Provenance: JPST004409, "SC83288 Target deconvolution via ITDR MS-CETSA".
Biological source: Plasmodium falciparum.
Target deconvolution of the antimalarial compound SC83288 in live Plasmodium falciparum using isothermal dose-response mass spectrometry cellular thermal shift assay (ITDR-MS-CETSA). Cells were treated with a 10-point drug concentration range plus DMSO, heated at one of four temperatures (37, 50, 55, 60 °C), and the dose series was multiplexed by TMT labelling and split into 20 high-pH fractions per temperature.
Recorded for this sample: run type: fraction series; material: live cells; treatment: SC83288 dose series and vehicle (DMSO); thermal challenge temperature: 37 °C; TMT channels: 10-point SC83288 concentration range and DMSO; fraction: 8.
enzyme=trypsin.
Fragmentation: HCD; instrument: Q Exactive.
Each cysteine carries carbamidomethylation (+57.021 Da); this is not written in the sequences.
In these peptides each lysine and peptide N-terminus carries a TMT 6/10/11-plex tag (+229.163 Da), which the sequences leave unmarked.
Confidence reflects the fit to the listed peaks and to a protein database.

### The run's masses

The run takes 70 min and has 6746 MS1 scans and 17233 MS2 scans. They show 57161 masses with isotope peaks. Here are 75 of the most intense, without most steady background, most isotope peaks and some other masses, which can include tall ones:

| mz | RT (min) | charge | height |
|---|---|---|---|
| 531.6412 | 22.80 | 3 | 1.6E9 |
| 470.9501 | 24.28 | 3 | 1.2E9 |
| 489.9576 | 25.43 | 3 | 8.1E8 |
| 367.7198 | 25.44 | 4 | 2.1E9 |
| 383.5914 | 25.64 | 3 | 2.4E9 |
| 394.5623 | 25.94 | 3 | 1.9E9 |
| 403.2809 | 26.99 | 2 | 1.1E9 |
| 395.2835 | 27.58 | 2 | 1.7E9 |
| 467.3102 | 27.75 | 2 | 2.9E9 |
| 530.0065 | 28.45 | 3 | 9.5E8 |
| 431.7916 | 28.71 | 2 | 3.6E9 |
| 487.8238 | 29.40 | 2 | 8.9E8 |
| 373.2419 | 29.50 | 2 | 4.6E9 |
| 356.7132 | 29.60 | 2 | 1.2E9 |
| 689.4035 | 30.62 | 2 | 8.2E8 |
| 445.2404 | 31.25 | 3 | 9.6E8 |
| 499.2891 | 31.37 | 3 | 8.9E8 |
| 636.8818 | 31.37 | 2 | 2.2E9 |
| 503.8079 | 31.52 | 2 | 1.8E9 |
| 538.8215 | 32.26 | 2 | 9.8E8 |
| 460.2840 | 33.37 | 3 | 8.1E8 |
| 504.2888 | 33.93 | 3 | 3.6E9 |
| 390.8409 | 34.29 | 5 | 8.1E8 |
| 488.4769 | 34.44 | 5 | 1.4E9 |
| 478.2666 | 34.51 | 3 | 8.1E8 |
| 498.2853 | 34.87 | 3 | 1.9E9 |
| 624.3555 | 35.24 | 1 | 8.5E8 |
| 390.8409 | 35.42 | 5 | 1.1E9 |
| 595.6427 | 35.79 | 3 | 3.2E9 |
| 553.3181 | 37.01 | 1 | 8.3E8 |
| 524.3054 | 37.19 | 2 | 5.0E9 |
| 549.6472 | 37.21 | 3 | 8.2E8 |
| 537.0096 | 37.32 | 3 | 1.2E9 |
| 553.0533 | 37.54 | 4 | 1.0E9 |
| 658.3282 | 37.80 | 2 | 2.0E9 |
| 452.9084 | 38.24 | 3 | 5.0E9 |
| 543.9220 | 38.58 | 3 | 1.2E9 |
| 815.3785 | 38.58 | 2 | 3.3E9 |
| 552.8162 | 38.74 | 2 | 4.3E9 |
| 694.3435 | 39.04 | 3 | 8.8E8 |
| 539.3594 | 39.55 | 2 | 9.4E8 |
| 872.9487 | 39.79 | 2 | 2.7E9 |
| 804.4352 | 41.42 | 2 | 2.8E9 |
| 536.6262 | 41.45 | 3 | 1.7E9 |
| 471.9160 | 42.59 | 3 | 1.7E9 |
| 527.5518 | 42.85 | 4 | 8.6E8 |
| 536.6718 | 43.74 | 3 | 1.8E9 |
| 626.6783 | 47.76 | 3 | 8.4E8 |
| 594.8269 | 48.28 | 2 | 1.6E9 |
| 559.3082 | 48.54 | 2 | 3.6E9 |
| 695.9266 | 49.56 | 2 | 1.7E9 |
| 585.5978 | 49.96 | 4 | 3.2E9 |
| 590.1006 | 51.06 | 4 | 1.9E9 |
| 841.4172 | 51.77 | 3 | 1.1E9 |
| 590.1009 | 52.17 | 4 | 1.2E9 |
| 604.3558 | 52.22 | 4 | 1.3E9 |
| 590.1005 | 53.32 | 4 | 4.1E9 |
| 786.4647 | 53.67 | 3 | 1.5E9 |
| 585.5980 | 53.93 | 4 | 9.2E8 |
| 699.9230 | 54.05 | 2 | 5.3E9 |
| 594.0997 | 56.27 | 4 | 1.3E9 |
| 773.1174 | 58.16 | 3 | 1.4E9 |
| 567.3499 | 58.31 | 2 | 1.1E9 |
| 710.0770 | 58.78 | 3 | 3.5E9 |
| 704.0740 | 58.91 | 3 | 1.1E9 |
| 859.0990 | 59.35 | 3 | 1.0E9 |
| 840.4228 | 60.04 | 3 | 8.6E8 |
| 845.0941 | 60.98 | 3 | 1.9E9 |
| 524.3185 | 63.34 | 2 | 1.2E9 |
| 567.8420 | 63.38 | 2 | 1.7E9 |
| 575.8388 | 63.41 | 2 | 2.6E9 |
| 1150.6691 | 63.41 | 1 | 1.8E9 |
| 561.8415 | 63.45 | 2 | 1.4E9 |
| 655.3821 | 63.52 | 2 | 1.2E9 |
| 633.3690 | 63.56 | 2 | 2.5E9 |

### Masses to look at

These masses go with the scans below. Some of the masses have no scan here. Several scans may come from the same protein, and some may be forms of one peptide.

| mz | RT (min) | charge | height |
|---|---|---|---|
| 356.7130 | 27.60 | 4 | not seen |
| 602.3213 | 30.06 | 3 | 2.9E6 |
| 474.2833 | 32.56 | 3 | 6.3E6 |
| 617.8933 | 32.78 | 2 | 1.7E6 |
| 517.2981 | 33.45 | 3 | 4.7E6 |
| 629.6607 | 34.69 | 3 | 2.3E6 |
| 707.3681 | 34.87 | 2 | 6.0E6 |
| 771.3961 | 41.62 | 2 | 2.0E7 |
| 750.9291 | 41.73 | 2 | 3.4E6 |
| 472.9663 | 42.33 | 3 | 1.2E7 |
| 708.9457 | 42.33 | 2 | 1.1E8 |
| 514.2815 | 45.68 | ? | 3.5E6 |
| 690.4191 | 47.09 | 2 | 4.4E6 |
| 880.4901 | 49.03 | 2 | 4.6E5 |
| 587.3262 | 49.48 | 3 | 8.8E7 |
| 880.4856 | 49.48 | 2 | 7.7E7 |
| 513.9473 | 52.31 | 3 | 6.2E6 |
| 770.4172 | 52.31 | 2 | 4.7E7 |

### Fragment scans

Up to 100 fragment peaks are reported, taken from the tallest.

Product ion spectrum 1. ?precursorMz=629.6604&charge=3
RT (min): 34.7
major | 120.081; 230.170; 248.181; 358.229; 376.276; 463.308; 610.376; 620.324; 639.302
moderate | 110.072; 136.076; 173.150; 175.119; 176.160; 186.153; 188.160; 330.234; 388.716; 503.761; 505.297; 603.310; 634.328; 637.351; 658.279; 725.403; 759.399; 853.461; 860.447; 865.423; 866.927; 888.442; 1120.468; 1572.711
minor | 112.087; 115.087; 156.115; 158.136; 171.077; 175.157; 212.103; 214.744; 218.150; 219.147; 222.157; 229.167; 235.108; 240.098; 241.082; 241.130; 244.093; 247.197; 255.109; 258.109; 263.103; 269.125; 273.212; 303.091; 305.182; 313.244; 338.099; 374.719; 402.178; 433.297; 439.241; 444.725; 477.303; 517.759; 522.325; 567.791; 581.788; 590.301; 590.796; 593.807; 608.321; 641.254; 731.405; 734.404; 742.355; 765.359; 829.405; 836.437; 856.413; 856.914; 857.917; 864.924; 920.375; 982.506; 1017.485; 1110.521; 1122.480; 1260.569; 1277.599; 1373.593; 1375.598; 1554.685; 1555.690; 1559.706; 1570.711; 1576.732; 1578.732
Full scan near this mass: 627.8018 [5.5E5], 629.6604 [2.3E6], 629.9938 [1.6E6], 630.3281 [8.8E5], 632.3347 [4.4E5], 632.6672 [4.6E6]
Explained peaks: 376.276 is y_1 +K | 463.308 is y_2 +S | 610.376 is y_3 +F | 725.403 is y_4 +D | 853.461 is y_5 +Q | 982.506 is y_6 +E | 634.328 is y_8 2+ +RE | 358.229 is b_1 +Q | 505.297 is b_2 +F | 620.324 is b_3 +D | 388.716 is b_4 2+ +R | 517.759 is b_6 2+ +EE | 581.788 is b_7 2+ +Q | 1277.599 is b_8 +D | 639.302 is b_8 2+ | 836.437 is y_5-NH3 | 759.399 is b_4-NH3 | 888.442 is b_5-NH3 | 444.725 is b_5-NH3 2+ | 1017.485 is b_6-NH3 | 1260.569 is b_8-NH3 | 330.234 is a_1 | 477.303 is a_2 | 235.108 is internal-FS | 240.098 is internal-EQ-H2O | 244.093 is internal-QD | 258.109 is internal-EQ | 263.103 is internal-FD | 112.087 is imm R-NH3 | 120.081 is imm F | 230.170 is tag ion
Match: QFDREEQDFSK, 99%

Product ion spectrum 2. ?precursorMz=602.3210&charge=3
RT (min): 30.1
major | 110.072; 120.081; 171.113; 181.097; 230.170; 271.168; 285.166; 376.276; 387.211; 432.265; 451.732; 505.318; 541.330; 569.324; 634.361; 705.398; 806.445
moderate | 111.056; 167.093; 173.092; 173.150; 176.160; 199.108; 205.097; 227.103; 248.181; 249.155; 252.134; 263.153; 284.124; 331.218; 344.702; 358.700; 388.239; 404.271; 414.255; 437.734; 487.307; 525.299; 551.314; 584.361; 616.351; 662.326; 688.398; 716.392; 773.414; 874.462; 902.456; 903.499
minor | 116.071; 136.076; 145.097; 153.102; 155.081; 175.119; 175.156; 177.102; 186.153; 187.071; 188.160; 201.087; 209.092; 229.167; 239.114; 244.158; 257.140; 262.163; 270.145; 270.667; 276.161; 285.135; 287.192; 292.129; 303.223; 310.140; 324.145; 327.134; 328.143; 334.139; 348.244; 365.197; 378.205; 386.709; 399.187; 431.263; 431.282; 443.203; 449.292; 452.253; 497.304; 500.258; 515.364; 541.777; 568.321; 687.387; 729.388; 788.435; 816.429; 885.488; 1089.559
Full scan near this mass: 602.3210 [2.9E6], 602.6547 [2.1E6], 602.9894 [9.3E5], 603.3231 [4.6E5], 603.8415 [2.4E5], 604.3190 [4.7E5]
Explained peaks: 376.276 is y_1 +K | 505.318 is y_2 +E | 634.361 is y_3 +E | 705.398 is y_4 +A | 806.445 is y_5 +T | 903.499 is y_6 +P | 452.253 is y_6 2+ | 1089.559 is y_8 +GE | 331.218 is b_1 +T | 432.265 is b_2 +T | 569.324 is b_3 +H | 285.166 is b_3 2+ | 716.392 is b_4 +F | 358.700 is b_4 2+ | 773.414 is b_5 +G | 387.211 is b_5 2+ | 902.456 is b_6 +E | 451.732 is b_6 2+ | 500.258 is b_7 2+ +P | 487.307 is y_2-H2O | 244.158 is y_2-H2O 2+ | 616.351 is y_3-H2O | 687.387 is y_4-H2O | 788.435 is y_5-H2O | 885.488 is y_6-H2O | 414.255 is b_2-H2O | 551.314 is b_3-H2O | 276.161 is b_3-H2O 2+ | 378.205 is b_5-H2O 2+ | 541.777 is b_8-H2O 2+ | 303.223 is a_1 | 404.271 is a_2 | 541.330 is a_3 | 688.398 is a_4 | 874.462 is a_6 | 145.097 is internal-TA-CO | 155.081 is internal-TA-H2O | 171.113 is internal-PT-CO | 173.092 is internal-TA | 177.102 is internal-FG-CO | 181.097 is internal-PT-H2O | 187.071 is internal-GE | 199.108 is internal-PT | 201.087 is internal-AE | 205.097 is internal-FG | 209.092 is internal-EP-H2O | 227.103 is internal-EP | 239.114 is internal-TH | 252.134 is internal-PTA-H2O | 257.140 is internal-HF-CO | 270.145 is internal-PTA | 284.124 is internal-GEP | 285.135 is internal-HF | 334.139 is internal-FGE | 399.187 is internal-EPTA | 443.203 is internal-THFG | 110.072 is imm H | 120.081 is imm F | 230.170 is tag ion
Match: TTHFGEPTAEEK, 99%

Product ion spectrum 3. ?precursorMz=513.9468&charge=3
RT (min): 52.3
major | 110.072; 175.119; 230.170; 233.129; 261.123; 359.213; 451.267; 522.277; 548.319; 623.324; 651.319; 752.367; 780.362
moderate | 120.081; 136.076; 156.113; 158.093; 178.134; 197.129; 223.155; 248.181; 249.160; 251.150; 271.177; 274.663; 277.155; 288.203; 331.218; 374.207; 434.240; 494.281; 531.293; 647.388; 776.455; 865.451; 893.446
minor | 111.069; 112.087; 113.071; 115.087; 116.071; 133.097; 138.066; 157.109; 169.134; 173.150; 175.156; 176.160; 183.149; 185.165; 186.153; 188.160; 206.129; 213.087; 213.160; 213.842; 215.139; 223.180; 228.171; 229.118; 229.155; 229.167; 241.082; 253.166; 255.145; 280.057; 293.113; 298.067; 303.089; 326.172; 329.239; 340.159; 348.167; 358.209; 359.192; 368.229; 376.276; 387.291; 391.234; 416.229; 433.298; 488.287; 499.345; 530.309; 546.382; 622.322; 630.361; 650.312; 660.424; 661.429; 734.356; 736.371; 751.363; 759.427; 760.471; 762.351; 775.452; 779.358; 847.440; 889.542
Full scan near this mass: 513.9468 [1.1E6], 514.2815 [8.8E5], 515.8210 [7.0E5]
Explained peaks: 175.119 is y_1 +R | 288.203 is y_2 +L | 451.267 is y_3 +Y | 548.319 is y_4 +P | 274.663 is y_4 2+ | 647.388 is y_5 +V | 760.471 is y_6 +I | 359.213 is b_1 +E | 522.277 is b_2 +Y | 651.319 is b_3 +E | 780.362 is b_4 +E | 893.446 is b_5 +I | 157.109 is y_1-H2O | 158.093 is y_1-NH3 | 271.177 is y_2-NH3 | 434.240 is y_3-NH3 | 530.309 is y_4-H2O | 531.293 is y_4-NH3 | 630.361 is y_5-NH3 | 762.351 is b_4-H2O | 331.218 is a_1 | 494.281 is a_2 | 623.324 is a_3 | 752.367 is a_4 | 865.451 is a_5 | 169.134 is internal-VP-CO | 185.165 is internal-IV-CO | 197.129 is internal-VP | 213.160 is internal-IV | 233.129 is internal-PY-CO | 249.160 is internal-YL-CO | 261.123 is internal-PY | 277.155 is internal-YL | 293.113 is internal-YE | 374.207 is internal-PYL | 112.087 is imm R-NH3 | 136.076 is imm Y | 230.170 is tag ion
Match: EYEEIVPYLR, 99%

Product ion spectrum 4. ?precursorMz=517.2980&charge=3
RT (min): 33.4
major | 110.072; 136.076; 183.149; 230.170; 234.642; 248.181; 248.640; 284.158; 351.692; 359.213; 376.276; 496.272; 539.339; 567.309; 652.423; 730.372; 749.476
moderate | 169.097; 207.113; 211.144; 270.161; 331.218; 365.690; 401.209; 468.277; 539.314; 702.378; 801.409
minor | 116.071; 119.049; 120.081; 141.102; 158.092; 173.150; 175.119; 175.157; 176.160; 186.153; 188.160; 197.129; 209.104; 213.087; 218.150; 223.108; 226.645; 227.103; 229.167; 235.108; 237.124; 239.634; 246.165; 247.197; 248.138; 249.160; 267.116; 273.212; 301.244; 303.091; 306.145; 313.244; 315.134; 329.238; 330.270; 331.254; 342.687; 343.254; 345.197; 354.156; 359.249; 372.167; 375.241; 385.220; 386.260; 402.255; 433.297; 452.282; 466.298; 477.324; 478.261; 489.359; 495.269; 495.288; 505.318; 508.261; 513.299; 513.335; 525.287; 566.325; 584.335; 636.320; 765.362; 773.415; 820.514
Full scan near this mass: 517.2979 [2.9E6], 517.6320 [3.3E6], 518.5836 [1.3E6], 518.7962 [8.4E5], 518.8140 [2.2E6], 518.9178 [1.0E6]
Explained peaks: 376.276 is y_1 +K | 539.339 is y_2 +Y | 652.423 is y_3 +I | 749.476 is y_4 +P | 375.241 is y_4 2+ | 820.514 is y_5 +A | 359.213 is b_1 +E | 496.272 is b_2 +H | 248.640 is b_2 2+ | 567.309 is b_3 +A | 284.158 is b_3 2+ | 730.372 is b_4 +Y | 365.690 is b_4 2+ | 801.409 is b_5 +A | 401.209 is b_5 2+ | 359.249 is y_1-NH3 | 478.261 is b_2-H2O | 239.634 is b_2-H2O 2+ | 331.218 is a_1 | 468.277 is a_2 | 539.314 is a_3 | 702.378 is a_4 | 773.415 is a_5 | 141.102 is internal-AP-CO | 169.097 is internal-AP | 183.149 is internal-PI-CO | 207.113 is internal-AY-CO | 209.104 is internal-HA | 211.144 is internal-PI | 235.108 is internal-AY | 306.145 is internal-AYA | 372.167 is internal-HAY | 110.072 is imm H | 136.076 is imm Y | 230.170 is tag ion
Match: EHAYAPIYK, 99%

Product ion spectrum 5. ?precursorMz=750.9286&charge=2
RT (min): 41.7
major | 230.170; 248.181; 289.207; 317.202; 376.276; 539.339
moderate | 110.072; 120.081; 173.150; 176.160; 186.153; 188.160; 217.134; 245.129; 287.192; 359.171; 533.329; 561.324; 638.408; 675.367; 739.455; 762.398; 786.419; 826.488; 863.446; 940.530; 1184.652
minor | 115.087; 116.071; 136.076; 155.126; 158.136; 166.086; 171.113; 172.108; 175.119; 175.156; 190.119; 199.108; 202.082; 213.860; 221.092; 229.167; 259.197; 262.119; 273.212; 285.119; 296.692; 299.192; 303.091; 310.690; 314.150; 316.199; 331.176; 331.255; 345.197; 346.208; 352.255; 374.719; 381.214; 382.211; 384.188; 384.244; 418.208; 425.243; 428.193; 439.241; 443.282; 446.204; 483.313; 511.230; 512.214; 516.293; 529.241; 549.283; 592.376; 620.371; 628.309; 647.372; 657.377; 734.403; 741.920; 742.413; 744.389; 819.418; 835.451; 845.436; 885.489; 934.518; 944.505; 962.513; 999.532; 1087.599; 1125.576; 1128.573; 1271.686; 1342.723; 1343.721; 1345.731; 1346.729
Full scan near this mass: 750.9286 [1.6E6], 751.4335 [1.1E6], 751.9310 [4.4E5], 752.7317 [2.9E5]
Explained peaks: 376.276 is y_1 +K | 539.339 is y_2 +Y | 638.408 is y_3 +V | 739.455 is y_4 +T | 826.488 is y_5 +S | 940.530 is y_6 +N | 1087.599 is y_7 +F | 1184.652 is y_8 +P | 317.202 is b_1 +S | 561.324 is b_3 +PF | 675.367 is b_4 +N | 762.398 is b_5 +S | 863.446 is b_6 +T | 962.513 is b_7 +V | 1125.576 is b_8 +Y | 744.389 is b_5-H2O | 845.436 is b_6-H2O | 944.505 is b_7-H2O | 289.207 is a_1 | 533.329 is a_3 | 647.372 is a_4 | 734.403 is a_5 | 835.451 is a_6 | 934.518 is a_7 | 741.920 is precursor-H2O 2+ | 742.413 is precursor-NH3 2+ | 359.171 is internal-PFN | 446.204 is internal-PFNS | 120.081 is imm F | 136.076 is imm Y | 230.170 is tag ion
Match: SPFNSTVYK, 99%

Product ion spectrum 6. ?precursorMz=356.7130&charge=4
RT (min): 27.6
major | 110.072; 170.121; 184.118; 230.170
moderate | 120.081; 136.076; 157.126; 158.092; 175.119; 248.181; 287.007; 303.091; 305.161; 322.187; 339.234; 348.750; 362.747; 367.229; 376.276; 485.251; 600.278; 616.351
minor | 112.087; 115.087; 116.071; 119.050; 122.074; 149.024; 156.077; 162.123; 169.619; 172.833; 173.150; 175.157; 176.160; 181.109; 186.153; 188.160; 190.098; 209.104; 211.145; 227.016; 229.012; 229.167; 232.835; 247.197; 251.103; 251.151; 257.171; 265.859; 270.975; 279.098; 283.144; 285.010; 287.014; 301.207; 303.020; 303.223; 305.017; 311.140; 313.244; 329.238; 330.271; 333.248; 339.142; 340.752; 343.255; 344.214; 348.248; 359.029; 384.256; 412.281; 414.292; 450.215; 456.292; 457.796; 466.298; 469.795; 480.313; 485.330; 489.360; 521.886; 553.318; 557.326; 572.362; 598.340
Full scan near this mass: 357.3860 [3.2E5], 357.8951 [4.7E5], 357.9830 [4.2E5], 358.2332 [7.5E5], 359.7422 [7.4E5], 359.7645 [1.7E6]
Explained peaks: 175.119 is y_1 +R | 322.187 is y_2 +F | 485.251 is y_3 +Y | 600.278 is y_4 +D | 367.229 is b_1 +H | 184.118 is b_1 2+ | 362.747 is b_2 2+ +K | 412.281 is b_3 2+ +V | 469.795 is b_4 2+ +D | 158.092 is y_1-NH3 | 305.161 is y_2-NH3 | 616.351 is b_6-NH3 2+ | 339.234 is a_1 | 572.362 is internal-KVD | 110.072 is imm H | 112.087 is imm R-NH3 | 120.081 is imm F | 136.076 is imm Y | 230.170 is tag ion
Match: HKVDYFR selected as M+1, 99%

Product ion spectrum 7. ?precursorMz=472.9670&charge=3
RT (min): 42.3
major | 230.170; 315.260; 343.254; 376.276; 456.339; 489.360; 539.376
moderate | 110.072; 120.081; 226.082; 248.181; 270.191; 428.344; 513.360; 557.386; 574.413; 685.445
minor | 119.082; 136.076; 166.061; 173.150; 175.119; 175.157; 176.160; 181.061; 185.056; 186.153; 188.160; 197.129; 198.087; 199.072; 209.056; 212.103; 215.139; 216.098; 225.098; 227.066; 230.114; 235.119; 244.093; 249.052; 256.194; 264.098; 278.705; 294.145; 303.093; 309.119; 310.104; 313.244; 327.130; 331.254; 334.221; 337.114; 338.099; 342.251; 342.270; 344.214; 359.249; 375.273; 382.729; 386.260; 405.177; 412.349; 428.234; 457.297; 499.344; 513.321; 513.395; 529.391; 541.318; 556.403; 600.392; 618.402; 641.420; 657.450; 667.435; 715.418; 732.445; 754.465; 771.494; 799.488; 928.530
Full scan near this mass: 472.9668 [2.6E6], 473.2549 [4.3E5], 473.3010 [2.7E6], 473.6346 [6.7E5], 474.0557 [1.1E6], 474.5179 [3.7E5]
Explained peaks: 376.276 is y_1 +K | 489.360 is y_2 +I | 618.402 is y_3 +E | 732.445 is y_4 +N | 343.254 is b_1 +I | 456.339 is b_2 +L | 557.386 is b_3 +T | 685.445 is b_4 +Q | 799.488 is b_5 +N | 928.530 is b_6 +E | 359.249 is y_1-NH3 | 600.392 is y_3-H2O | 715.418 is y_4-NH3 | 539.376 is b_3-H2O | 667.435 is b_4-H2O | 315.260 is a_1 | 428.344 is a_2 | 529.391 is a_3 | 657.450 is a_4 | 771.494 is a_5 | 197.129 is internal-LT-H2O | 212.103 is internal-TQ-H2O | 215.139 is internal-LT | 216.098 is internal-NE-CO | 226.082 is internal-NE-H2O | 230.114 is internal-TQ | 244.093 is internal-NE | 230.170 is tag ion
Match: ILTQNEIK, 99%

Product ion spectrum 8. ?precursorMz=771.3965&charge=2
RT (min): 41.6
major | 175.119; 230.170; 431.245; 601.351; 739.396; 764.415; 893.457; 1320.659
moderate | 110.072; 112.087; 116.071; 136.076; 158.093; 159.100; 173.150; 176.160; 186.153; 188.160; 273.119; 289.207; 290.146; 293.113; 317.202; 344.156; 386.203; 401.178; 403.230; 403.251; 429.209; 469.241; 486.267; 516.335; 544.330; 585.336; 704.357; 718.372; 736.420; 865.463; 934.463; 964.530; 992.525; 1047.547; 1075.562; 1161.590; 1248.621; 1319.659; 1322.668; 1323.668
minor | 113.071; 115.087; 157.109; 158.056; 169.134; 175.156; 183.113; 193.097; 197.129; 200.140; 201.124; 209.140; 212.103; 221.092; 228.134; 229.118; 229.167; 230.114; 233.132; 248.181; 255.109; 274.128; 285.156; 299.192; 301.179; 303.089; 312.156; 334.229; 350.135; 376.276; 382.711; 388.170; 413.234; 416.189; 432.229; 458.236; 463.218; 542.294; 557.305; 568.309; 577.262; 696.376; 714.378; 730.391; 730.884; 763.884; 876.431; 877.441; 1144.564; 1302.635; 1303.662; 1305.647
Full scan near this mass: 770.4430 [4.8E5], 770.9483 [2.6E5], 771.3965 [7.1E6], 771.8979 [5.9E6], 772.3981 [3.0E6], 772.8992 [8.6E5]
Explained peaks: 175.119 is y_1 +R | 290.146 is y_2 +D | 403.230 is y_3 +L | 317.202 is b_1 +S | 431.245 is b_2 +N | 544.330 is b_3 +L | 601.351 is b_4 +G | 764.415 is b_5 +Y | 893.457 is b_6 +E | 992.525 is b_7 +V | 157.109 is y_1-H2O | 158.093 is y_1-NH3 | 273.119 is y_2-NH3 | 386.203 is y_3-NH3 | 486.267 is y_4-CH4SO | 585.336 is y_5-CH4SO | 714.378 is y_6-CH4SO | 877.441 is y_7-CH4SO | 934.463 is y_8-CH4SO | 1047.547 is y_9-CH4SO | 1161.590 is y_10-CH4SO | 413.234 is b_2-H2O | 876.431 is b_6-NH3 | 1075.562 is b_8-CH4SO | 289.207 is a_1 | 403.251 is a_2 | 516.335 is a_3 | 736.420 is a_5 | 865.463 is a_6 | 964.530 is a_7 | 739.396 is precursor-CH4SO 2+ | 193.097 is internal-GY-CO | 200.140 is internal-NL-CO | 201.124 is internal-EV-CO | 221.092 is internal-GY | 228.134 is internal-NL | 229.118 is internal-EV | 285.156 is internal-NLG | 293.113 is internal-YE | 350.135 is internal-GYE | 463.218 is internal-LGYE | 112.087 is imm R-NH3 | 136.076 is imm Y | 230.170 is tag ion
Match: SNLGYEVM(+15.99)LDR, 99%

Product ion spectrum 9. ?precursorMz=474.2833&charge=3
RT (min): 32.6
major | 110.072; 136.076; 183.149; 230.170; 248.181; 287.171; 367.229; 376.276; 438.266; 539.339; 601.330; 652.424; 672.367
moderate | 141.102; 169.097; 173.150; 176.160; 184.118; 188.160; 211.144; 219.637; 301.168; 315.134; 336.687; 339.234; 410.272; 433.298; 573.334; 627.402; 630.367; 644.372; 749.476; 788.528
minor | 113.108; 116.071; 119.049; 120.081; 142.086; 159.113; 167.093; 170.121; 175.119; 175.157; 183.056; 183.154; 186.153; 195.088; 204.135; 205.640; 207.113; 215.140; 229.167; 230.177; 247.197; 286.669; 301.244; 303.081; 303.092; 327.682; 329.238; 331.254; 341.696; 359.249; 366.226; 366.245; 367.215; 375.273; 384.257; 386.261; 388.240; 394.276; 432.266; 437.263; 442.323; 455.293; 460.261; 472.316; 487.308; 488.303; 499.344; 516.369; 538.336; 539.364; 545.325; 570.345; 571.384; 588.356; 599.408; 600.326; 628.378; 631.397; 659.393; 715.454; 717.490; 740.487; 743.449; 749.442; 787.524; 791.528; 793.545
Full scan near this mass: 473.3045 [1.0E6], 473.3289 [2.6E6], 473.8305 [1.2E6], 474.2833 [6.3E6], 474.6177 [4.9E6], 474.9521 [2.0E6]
Compared with scan 4, the neutral mass is about 129.04 Da lighter. Recurring here: scan 4's y_1, y_2, y_3 and y_4. Moved by the same mass, divided by the ion's charge: that scan's b_2 to 367.229 (b_1 here), b_2 2+ to 184.118 (b_1 2+ here), b_3 to 438.266 (b_2 here), b_3 2+ to 219.637 (b_2 2+ here), b_4 to 601.330 (b_3 here).
Explained peaks: 376.276 is y_1 +K | 539.339 is y_2 +Y | 652.424 is y_3 +I | 749.476 is y_4 +P | 367.229 is b_1 +H | 184.118 is b_1 2+ | 438.266 is b_2 +A | 219.637 is b_2 2+ | 601.330 is b_3 +Y | 301.168 is b_3 2+ | 672.367 is b_4 +A | 336.687 is b_4 2+ | 359.249 is y_1-NH3 | 327.682 is b_4-H2O 2+ | 339.234 is a_1 | 410.272 is a_2 | 573.334 is a_3 | 644.372 is a_4 | 141.102 is internal-AP-CO | 169.097 is internal-AP | 183.149 is internal-PI-CO | 211.144 is internal-PI | 110.072 is imm H | 136.076 is imm Y | 230.170 is tag ion
Match: HAYAPIYK, 99%

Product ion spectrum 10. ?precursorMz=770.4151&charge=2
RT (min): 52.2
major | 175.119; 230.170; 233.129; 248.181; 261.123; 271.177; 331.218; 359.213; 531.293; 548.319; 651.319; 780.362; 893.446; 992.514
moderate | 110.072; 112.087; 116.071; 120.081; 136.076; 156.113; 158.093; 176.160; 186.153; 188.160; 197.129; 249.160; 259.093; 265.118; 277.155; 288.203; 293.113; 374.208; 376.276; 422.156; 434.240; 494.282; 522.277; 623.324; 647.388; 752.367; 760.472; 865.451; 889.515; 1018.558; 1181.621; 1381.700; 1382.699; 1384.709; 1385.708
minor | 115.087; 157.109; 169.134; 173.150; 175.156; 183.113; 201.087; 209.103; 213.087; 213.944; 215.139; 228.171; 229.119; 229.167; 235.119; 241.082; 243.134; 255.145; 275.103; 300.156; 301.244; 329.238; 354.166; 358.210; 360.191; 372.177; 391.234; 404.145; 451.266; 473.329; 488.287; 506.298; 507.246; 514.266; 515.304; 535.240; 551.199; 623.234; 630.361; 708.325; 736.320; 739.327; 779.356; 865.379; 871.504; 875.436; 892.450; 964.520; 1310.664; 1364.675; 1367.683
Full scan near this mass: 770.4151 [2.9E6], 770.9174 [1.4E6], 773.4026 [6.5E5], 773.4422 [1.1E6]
Same neutral mass as scan 3, in a different charge state and at about the same time. The peaks in common include scan 3's b_4, b_5, y_1, y_2, y_3, y_4, y_5 and y_6.
Explained peaks: 175.119 is y_1 +R | 288.203 is y_2 +L | 451.266 is y_3 +Y | 548.319 is y_4 +P | 647.388 is y_5 +V | 760.472 is y_6 +I | 889.515 is y_7 +E | 1018.558 is y_8 +E | 1181.621 is y_9 +Y | 359.213 is b_1 +E | 522.277 is b_2 +Y | 651.319 is b_3 +E | 780.362 is b_4 +E | 893.446 is b_5 +I | 992.514 is b_6 +V | 157.109 is y_1-H2O | 158.093 is y_1-NH3 | 271.177 is y_2-NH3 | 434.240 is y_3-NH3 | 531.293 is y_4-NH3 | 630.361 is y_5-NH3 | 871.504 is y_7-H2O | 875.436 is b_5-H2O | 331.218 is a_1 | 494.282 is a_2 | 623.324 is a_3 | 752.367 is a_4 | 865.451 is a_5 | 964.520 is a_6 | 169.134 is internal-VP-CO | 197.129 is internal-VP | 215.139 is internal-EI-CO | 233.129 is internal-PY-CO | 241.082 is internal-EE-H2O | 243.134 is internal-EI | 249.160 is internal-YL-CO | 259.093 is internal-EE | 261.123 is internal-PY | 265.118 is internal-YE-CO | 275.103 is internal-YE-H2O | 277.155 is internal-YL | 293.113 is internal-YE | 354.166 is internal-EEI-H2O | 360.191 is internal-VPY | 372.177 is internal-EEI | 374.208 is internal-PYL | 404.145 is internal-YEE-H2O | 422.156 is internal-YEE | 535.240 is internal-YEEI | 112.087 is imm R-NH3 | 136.076 is imm Y | 230.170 is tag ion
Match: EYEEIVPYLR, 99%

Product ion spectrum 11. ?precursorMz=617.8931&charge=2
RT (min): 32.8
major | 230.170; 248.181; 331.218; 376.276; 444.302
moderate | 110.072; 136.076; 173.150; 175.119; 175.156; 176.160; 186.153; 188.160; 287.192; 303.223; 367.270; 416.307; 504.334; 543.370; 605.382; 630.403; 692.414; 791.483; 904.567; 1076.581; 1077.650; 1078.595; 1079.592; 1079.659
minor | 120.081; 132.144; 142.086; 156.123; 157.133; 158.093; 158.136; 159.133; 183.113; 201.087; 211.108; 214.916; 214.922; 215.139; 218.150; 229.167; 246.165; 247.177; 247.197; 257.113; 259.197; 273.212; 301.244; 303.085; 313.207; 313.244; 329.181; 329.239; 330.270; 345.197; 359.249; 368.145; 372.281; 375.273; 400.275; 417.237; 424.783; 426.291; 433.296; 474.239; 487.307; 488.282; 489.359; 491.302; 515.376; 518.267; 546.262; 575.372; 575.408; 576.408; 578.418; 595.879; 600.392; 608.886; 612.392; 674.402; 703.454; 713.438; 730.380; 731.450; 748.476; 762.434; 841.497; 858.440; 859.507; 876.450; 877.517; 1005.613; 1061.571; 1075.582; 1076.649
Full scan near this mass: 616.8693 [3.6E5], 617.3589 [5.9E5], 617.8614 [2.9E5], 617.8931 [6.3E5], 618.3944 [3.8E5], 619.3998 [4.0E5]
Explained peaks: 376.276 is y_1 +K | 504.334 is y_2 +Q | 605.382 is y_3 +T | 692.414 is y_4 +S | 791.483 is y_5 +V | 904.567 is y_6 +I | 331.218 is b_1 +T | 444.302 is b_2 +I | 543.370 is b_3 +V | 630.403 is b_4 +S | 731.450 is b_5 +T | 859.507 is b_6 +Q | 359.249 is y_1-NH3 | 487.307 is y_2-NH3 | 674.402 is y_4-H2O | 426.291 is b_2-H2O | 612.392 is b_4-H2O | 713.438 is b_5-H2O | 841.497 is b_6-H2O | 303.223 is a_1 | 416.307 is a_2 | 515.376 is a_3 | 703.454 is a_5 | 608.886 is precursor-H2O 2+ | 230.170 is tag ion
Match: TIVSTQK, 99%

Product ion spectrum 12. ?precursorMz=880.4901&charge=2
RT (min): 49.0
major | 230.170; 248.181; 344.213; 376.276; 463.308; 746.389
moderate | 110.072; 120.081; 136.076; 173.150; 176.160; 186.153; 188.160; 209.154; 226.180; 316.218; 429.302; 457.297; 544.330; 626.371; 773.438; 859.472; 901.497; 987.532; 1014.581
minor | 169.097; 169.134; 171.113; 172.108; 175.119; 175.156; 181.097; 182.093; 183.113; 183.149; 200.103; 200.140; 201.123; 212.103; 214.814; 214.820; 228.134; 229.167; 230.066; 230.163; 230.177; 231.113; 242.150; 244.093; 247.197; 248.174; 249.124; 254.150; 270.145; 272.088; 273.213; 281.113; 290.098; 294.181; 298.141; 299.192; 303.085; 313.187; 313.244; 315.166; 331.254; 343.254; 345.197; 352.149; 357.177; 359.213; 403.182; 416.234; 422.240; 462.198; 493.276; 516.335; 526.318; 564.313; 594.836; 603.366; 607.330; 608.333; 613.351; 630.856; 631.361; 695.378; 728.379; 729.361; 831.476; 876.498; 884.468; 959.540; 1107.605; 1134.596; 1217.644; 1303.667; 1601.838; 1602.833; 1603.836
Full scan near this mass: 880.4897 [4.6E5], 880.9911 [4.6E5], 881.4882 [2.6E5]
Explained peaks: 376.276 is y_1 +K | 463.308 is y_2 +S | 626.371 is y_3 +Y | 773.438 is y_4 +F | 901.497 is y_5 +Q | 1014.581 is y_6 +L | 1303.667 is y_9 +SSD | 344.213 is b_1 +N | 457.297 is b_2 +L | 544.330 is b_3 +S | 631.361 is b_4 +S | 746.389 is b_5 +D | 859.472 is b_6 +L | 987.532 is b_7 +Q | 1134.596 is b_8 +F | 884.468 is y_5-NH3 | 526.318 is b_3-H2O | 613.351 is b_4-H2O | 728.379 is b_5-H2O | 729.361 is b_5-NH3 | 316.218 is a_1 | 429.302 is a_2 | 516.335 is a_3 | 603.366 is a_4 | 831.476 is a_6 | 959.540 is a_7 | 183.113 is internal-LS-H2O | 201.123 is internal-LS | 242.150 is internal-LQ | 272.088 is internal-SSD-H2O | 290.098 is internal-SSD | 357.177 is internal-DLQ | 403.182 is internal-LSSD | 120.081 is imm F | 136.076 is imm Y | 230.170 is tag ion
Match: NLSSDLQFYSK, 99%

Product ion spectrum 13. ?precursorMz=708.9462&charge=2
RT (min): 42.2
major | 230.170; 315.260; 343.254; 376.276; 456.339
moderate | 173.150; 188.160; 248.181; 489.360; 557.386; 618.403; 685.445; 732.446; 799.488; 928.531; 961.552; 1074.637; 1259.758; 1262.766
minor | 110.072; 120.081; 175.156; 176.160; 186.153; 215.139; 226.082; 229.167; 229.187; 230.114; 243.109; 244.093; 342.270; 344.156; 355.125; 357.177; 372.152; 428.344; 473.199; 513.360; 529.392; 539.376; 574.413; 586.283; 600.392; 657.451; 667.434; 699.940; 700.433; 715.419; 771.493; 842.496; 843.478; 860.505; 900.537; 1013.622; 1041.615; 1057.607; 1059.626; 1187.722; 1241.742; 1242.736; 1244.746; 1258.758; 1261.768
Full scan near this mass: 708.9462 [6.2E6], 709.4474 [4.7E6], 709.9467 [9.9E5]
Same neutral mass as scan 7, at another charge and at about the same time. The peaks in common include scan 7's b_3, b_4, b_5, b_6, y_1, y_2, y_3 and y_4.
Explained peaks: 376.276 is y_1 +K | 489.360 is y_2 +I | 618.403 is y_3 +E | 732.446 is y_4 +N | 860.505 is y_5 +Q | 961.552 is y_6 +T | 1074.637 is y_7 +L | 343.254 is b_1 +I | 456.339 is b_2 +L | 557.386 is b_3 +T | 685.445 is b_4 +Q | 799.488 is b_5 +N | 928.531 is b_6 +E | 1041.615 is b_7 +I | 600.392 is y_3-H2O | 715.419 is y_4-NH3 | 842.496 is y_5-H2O | 843.478 is y_5-NH3 | 1057.607 is y_7-NH3 | 539.376 is b_3-H2O | 667.434 is b_4-H2O | 315.260 is a_1 | 428.344 is a_2 | 529.392 is a_3 | 657.451 is a_4 | 771.493 is a_5 | 900.537 is a_6 | 1013.622 is a_7 | 699.940 is precursor-H2O 2+ | 700.433 is precursor-NH3 2+ | 215.139 is internal-LT | 226.082 is internal-NE-H2O | 230.114 is internal-TQ | 243.109 is internal-QN | 244.093 is internal-NE | 344.156 is internal-TQN | 357.177 is internal-NEI | 372.152 is internal-QNE | 473.199 is internal-TQNE | 230.170 is tag ion
Match: ILTQNEIK, 99%

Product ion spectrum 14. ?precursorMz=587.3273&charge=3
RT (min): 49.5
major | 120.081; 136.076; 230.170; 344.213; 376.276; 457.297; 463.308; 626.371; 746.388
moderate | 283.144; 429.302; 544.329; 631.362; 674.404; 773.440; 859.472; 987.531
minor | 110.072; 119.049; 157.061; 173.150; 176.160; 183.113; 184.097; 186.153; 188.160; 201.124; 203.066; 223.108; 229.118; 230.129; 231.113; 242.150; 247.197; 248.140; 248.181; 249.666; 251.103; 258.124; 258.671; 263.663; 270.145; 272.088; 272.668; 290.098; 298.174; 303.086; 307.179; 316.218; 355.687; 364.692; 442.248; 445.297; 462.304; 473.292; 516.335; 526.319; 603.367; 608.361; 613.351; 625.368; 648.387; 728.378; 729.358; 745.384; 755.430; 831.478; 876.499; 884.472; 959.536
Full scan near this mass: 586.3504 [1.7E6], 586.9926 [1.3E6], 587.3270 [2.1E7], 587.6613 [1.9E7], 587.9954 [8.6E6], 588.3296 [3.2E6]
The same neutral mass as scan 12, at another charge and at about the same time. Shared peaks include that scan's b_4, b_5, b_6, b_7, y_1, y_2, y_3 and y_4.
Explained peaks: 376.276 is y_1 +K | 463.308 is y_2 +S | 626.371 is y_3 +Y | 773.440 is y_4 +F | 344.213 is b_1 +N | 457.297 is b_2 +L | 544.329 is b_3 +S | 631.362 is b_4 +S | 746.388 is b_5 +D | 859.472 is b_6 +L | 987.531 is b_7 +Q | 445.297 is y_2-H2O | 608.361 is y_3-H2O | 755.430 is y_4-H2O | 884.472 is y_5-NH3 | 442.248 is y_5-H2O 2+ | 526.319 is b_3-H2O | 613.351 is b_4-H2O | 728.378 is b_5-H2O | 729.358 is b_5-NH3 | 316.218 is a_1 | 429.302 is a_2 | 516.335 is a_3 | 603.367 is a_4 | 831.478 is a_6 | 959.536 is a_7 | 183.113 is internal-LS-H2O | 201.124 is internal-LS | 203.066 is internal-SD | 223.108 is internal-YS-CO | 229.118 is internal-DL | 242.150 is internal-LQ | 251.103 is internal-YS | 272.088 is internal-SSD-H2O | 290.098 is internal-SSD | 120.081 is imm F | 136.076 is imm Y | 230.170 is tag ion
Match: NLSSDLQFYSK, 99%

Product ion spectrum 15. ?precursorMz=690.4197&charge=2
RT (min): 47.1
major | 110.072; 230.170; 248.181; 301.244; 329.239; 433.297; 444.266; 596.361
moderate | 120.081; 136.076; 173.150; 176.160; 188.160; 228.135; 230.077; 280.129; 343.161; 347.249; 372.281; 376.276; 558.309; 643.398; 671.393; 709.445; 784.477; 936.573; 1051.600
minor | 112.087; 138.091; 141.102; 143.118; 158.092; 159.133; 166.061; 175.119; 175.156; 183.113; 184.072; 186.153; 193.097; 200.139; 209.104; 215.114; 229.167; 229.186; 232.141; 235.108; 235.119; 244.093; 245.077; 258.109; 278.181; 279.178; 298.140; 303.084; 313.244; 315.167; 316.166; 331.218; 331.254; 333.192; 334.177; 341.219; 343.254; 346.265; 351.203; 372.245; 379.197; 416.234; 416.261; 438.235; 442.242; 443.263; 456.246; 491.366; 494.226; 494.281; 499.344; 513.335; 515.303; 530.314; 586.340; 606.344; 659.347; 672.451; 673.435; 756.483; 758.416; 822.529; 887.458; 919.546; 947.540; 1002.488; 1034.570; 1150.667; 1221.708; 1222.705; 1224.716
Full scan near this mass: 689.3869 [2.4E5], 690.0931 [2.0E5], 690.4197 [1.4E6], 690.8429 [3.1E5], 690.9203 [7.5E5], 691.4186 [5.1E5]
Explained peaks: 376.276 is y_1 +K | 433.297 is y_2 +G | 596.361 is y_3 +Y | 709.445 is y_4 +L | 822.529 is y_5 +I | 936.573 is y_6 +N | 1051.600 is y_7 +N(+0.98) | 329.239 is b_1 +V | 444.266 is b_2 +N(+0.98) | 558.309 is b_3 +N | 671.393 is b_4 +I | 784.477 is b_5 +L | 947.540 is b_6 +Y | 919.546 is y_6-NH3 | 1034.570 is y_7-NH3 | 301.244 is a_1 | 530.314 is a_3 | 643.398 is a_4 | 756.483 is a_5 | 200.139 is internal-NI-CO | 228.135 is internal-NI | 230.077 is internal-N(+0.98)N | 334.177 is internal-LYG | 341.219 is internal-NIL | 343.161 is internal-N(+0.98)NI | 456.246 is internal-N(+0.98)NIL | 136.076 is imm Y | 230.170 is tag ion
Match: VN(+0.98)NILYGK, 99%

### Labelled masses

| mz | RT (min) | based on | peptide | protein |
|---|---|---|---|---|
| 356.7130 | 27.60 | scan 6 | HKVDYFR selected as M+1 | APP |
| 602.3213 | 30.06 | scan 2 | TTHFGEPTAEEK | APP |
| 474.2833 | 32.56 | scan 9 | HAYAPIYK | INO1 |
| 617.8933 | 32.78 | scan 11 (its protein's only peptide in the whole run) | TIVSTQK | 60S ribosomal protein L6, putative (Q8IE85) (rests on one peptide) |
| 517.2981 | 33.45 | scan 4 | EHAYAPIYK | INO1 |
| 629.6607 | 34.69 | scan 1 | QFDREEQDFSK | APP |
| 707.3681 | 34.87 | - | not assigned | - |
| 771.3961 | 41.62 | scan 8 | SNLGYEVM(+15.99)LDR | INO1 |
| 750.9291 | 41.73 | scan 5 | SPFNSTVYK | INO1 |
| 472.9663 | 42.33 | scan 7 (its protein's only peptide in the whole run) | ILTQNEIK | Proteasome subunit alpha type-2 (C6KST3) (rests on one peptide) |
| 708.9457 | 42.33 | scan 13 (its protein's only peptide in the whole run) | ILTQNEIK | Proteasome subunit alpha type-2 (C6KST3) (rests on one peptide) |
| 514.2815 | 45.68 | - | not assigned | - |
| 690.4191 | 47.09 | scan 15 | VN(+0.98)NILYGK | INO1 |
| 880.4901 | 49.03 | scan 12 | NLSSDLQFYSK | INO1 |
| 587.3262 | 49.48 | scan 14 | NLSSDLQFYSK | INO1 |
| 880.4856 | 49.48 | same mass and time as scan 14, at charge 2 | NLSSDLQFYSK | INO1 |
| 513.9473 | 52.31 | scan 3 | EYEEIVPYLR | APP |
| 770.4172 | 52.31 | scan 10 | EYEEIVPYLR | APP |

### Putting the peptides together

- Scans 1, 2, 3, 6 and 10: 4 peptides of Aminopeptidase P (APP, A0A144A2H0). These scans cover residues 374-384, 411-420, 520-526 and 585-596 of its 777 residues.
- Scans 4, 5, 8, 9, 12, 14 and 15: 6 peptides of Inositol-3-phosphate synthase 1 (INO1, Q8I3Y8). These scans cover residues 23-33, 139-147, 214-221, 366-376 and 562-570 of its 604 residues.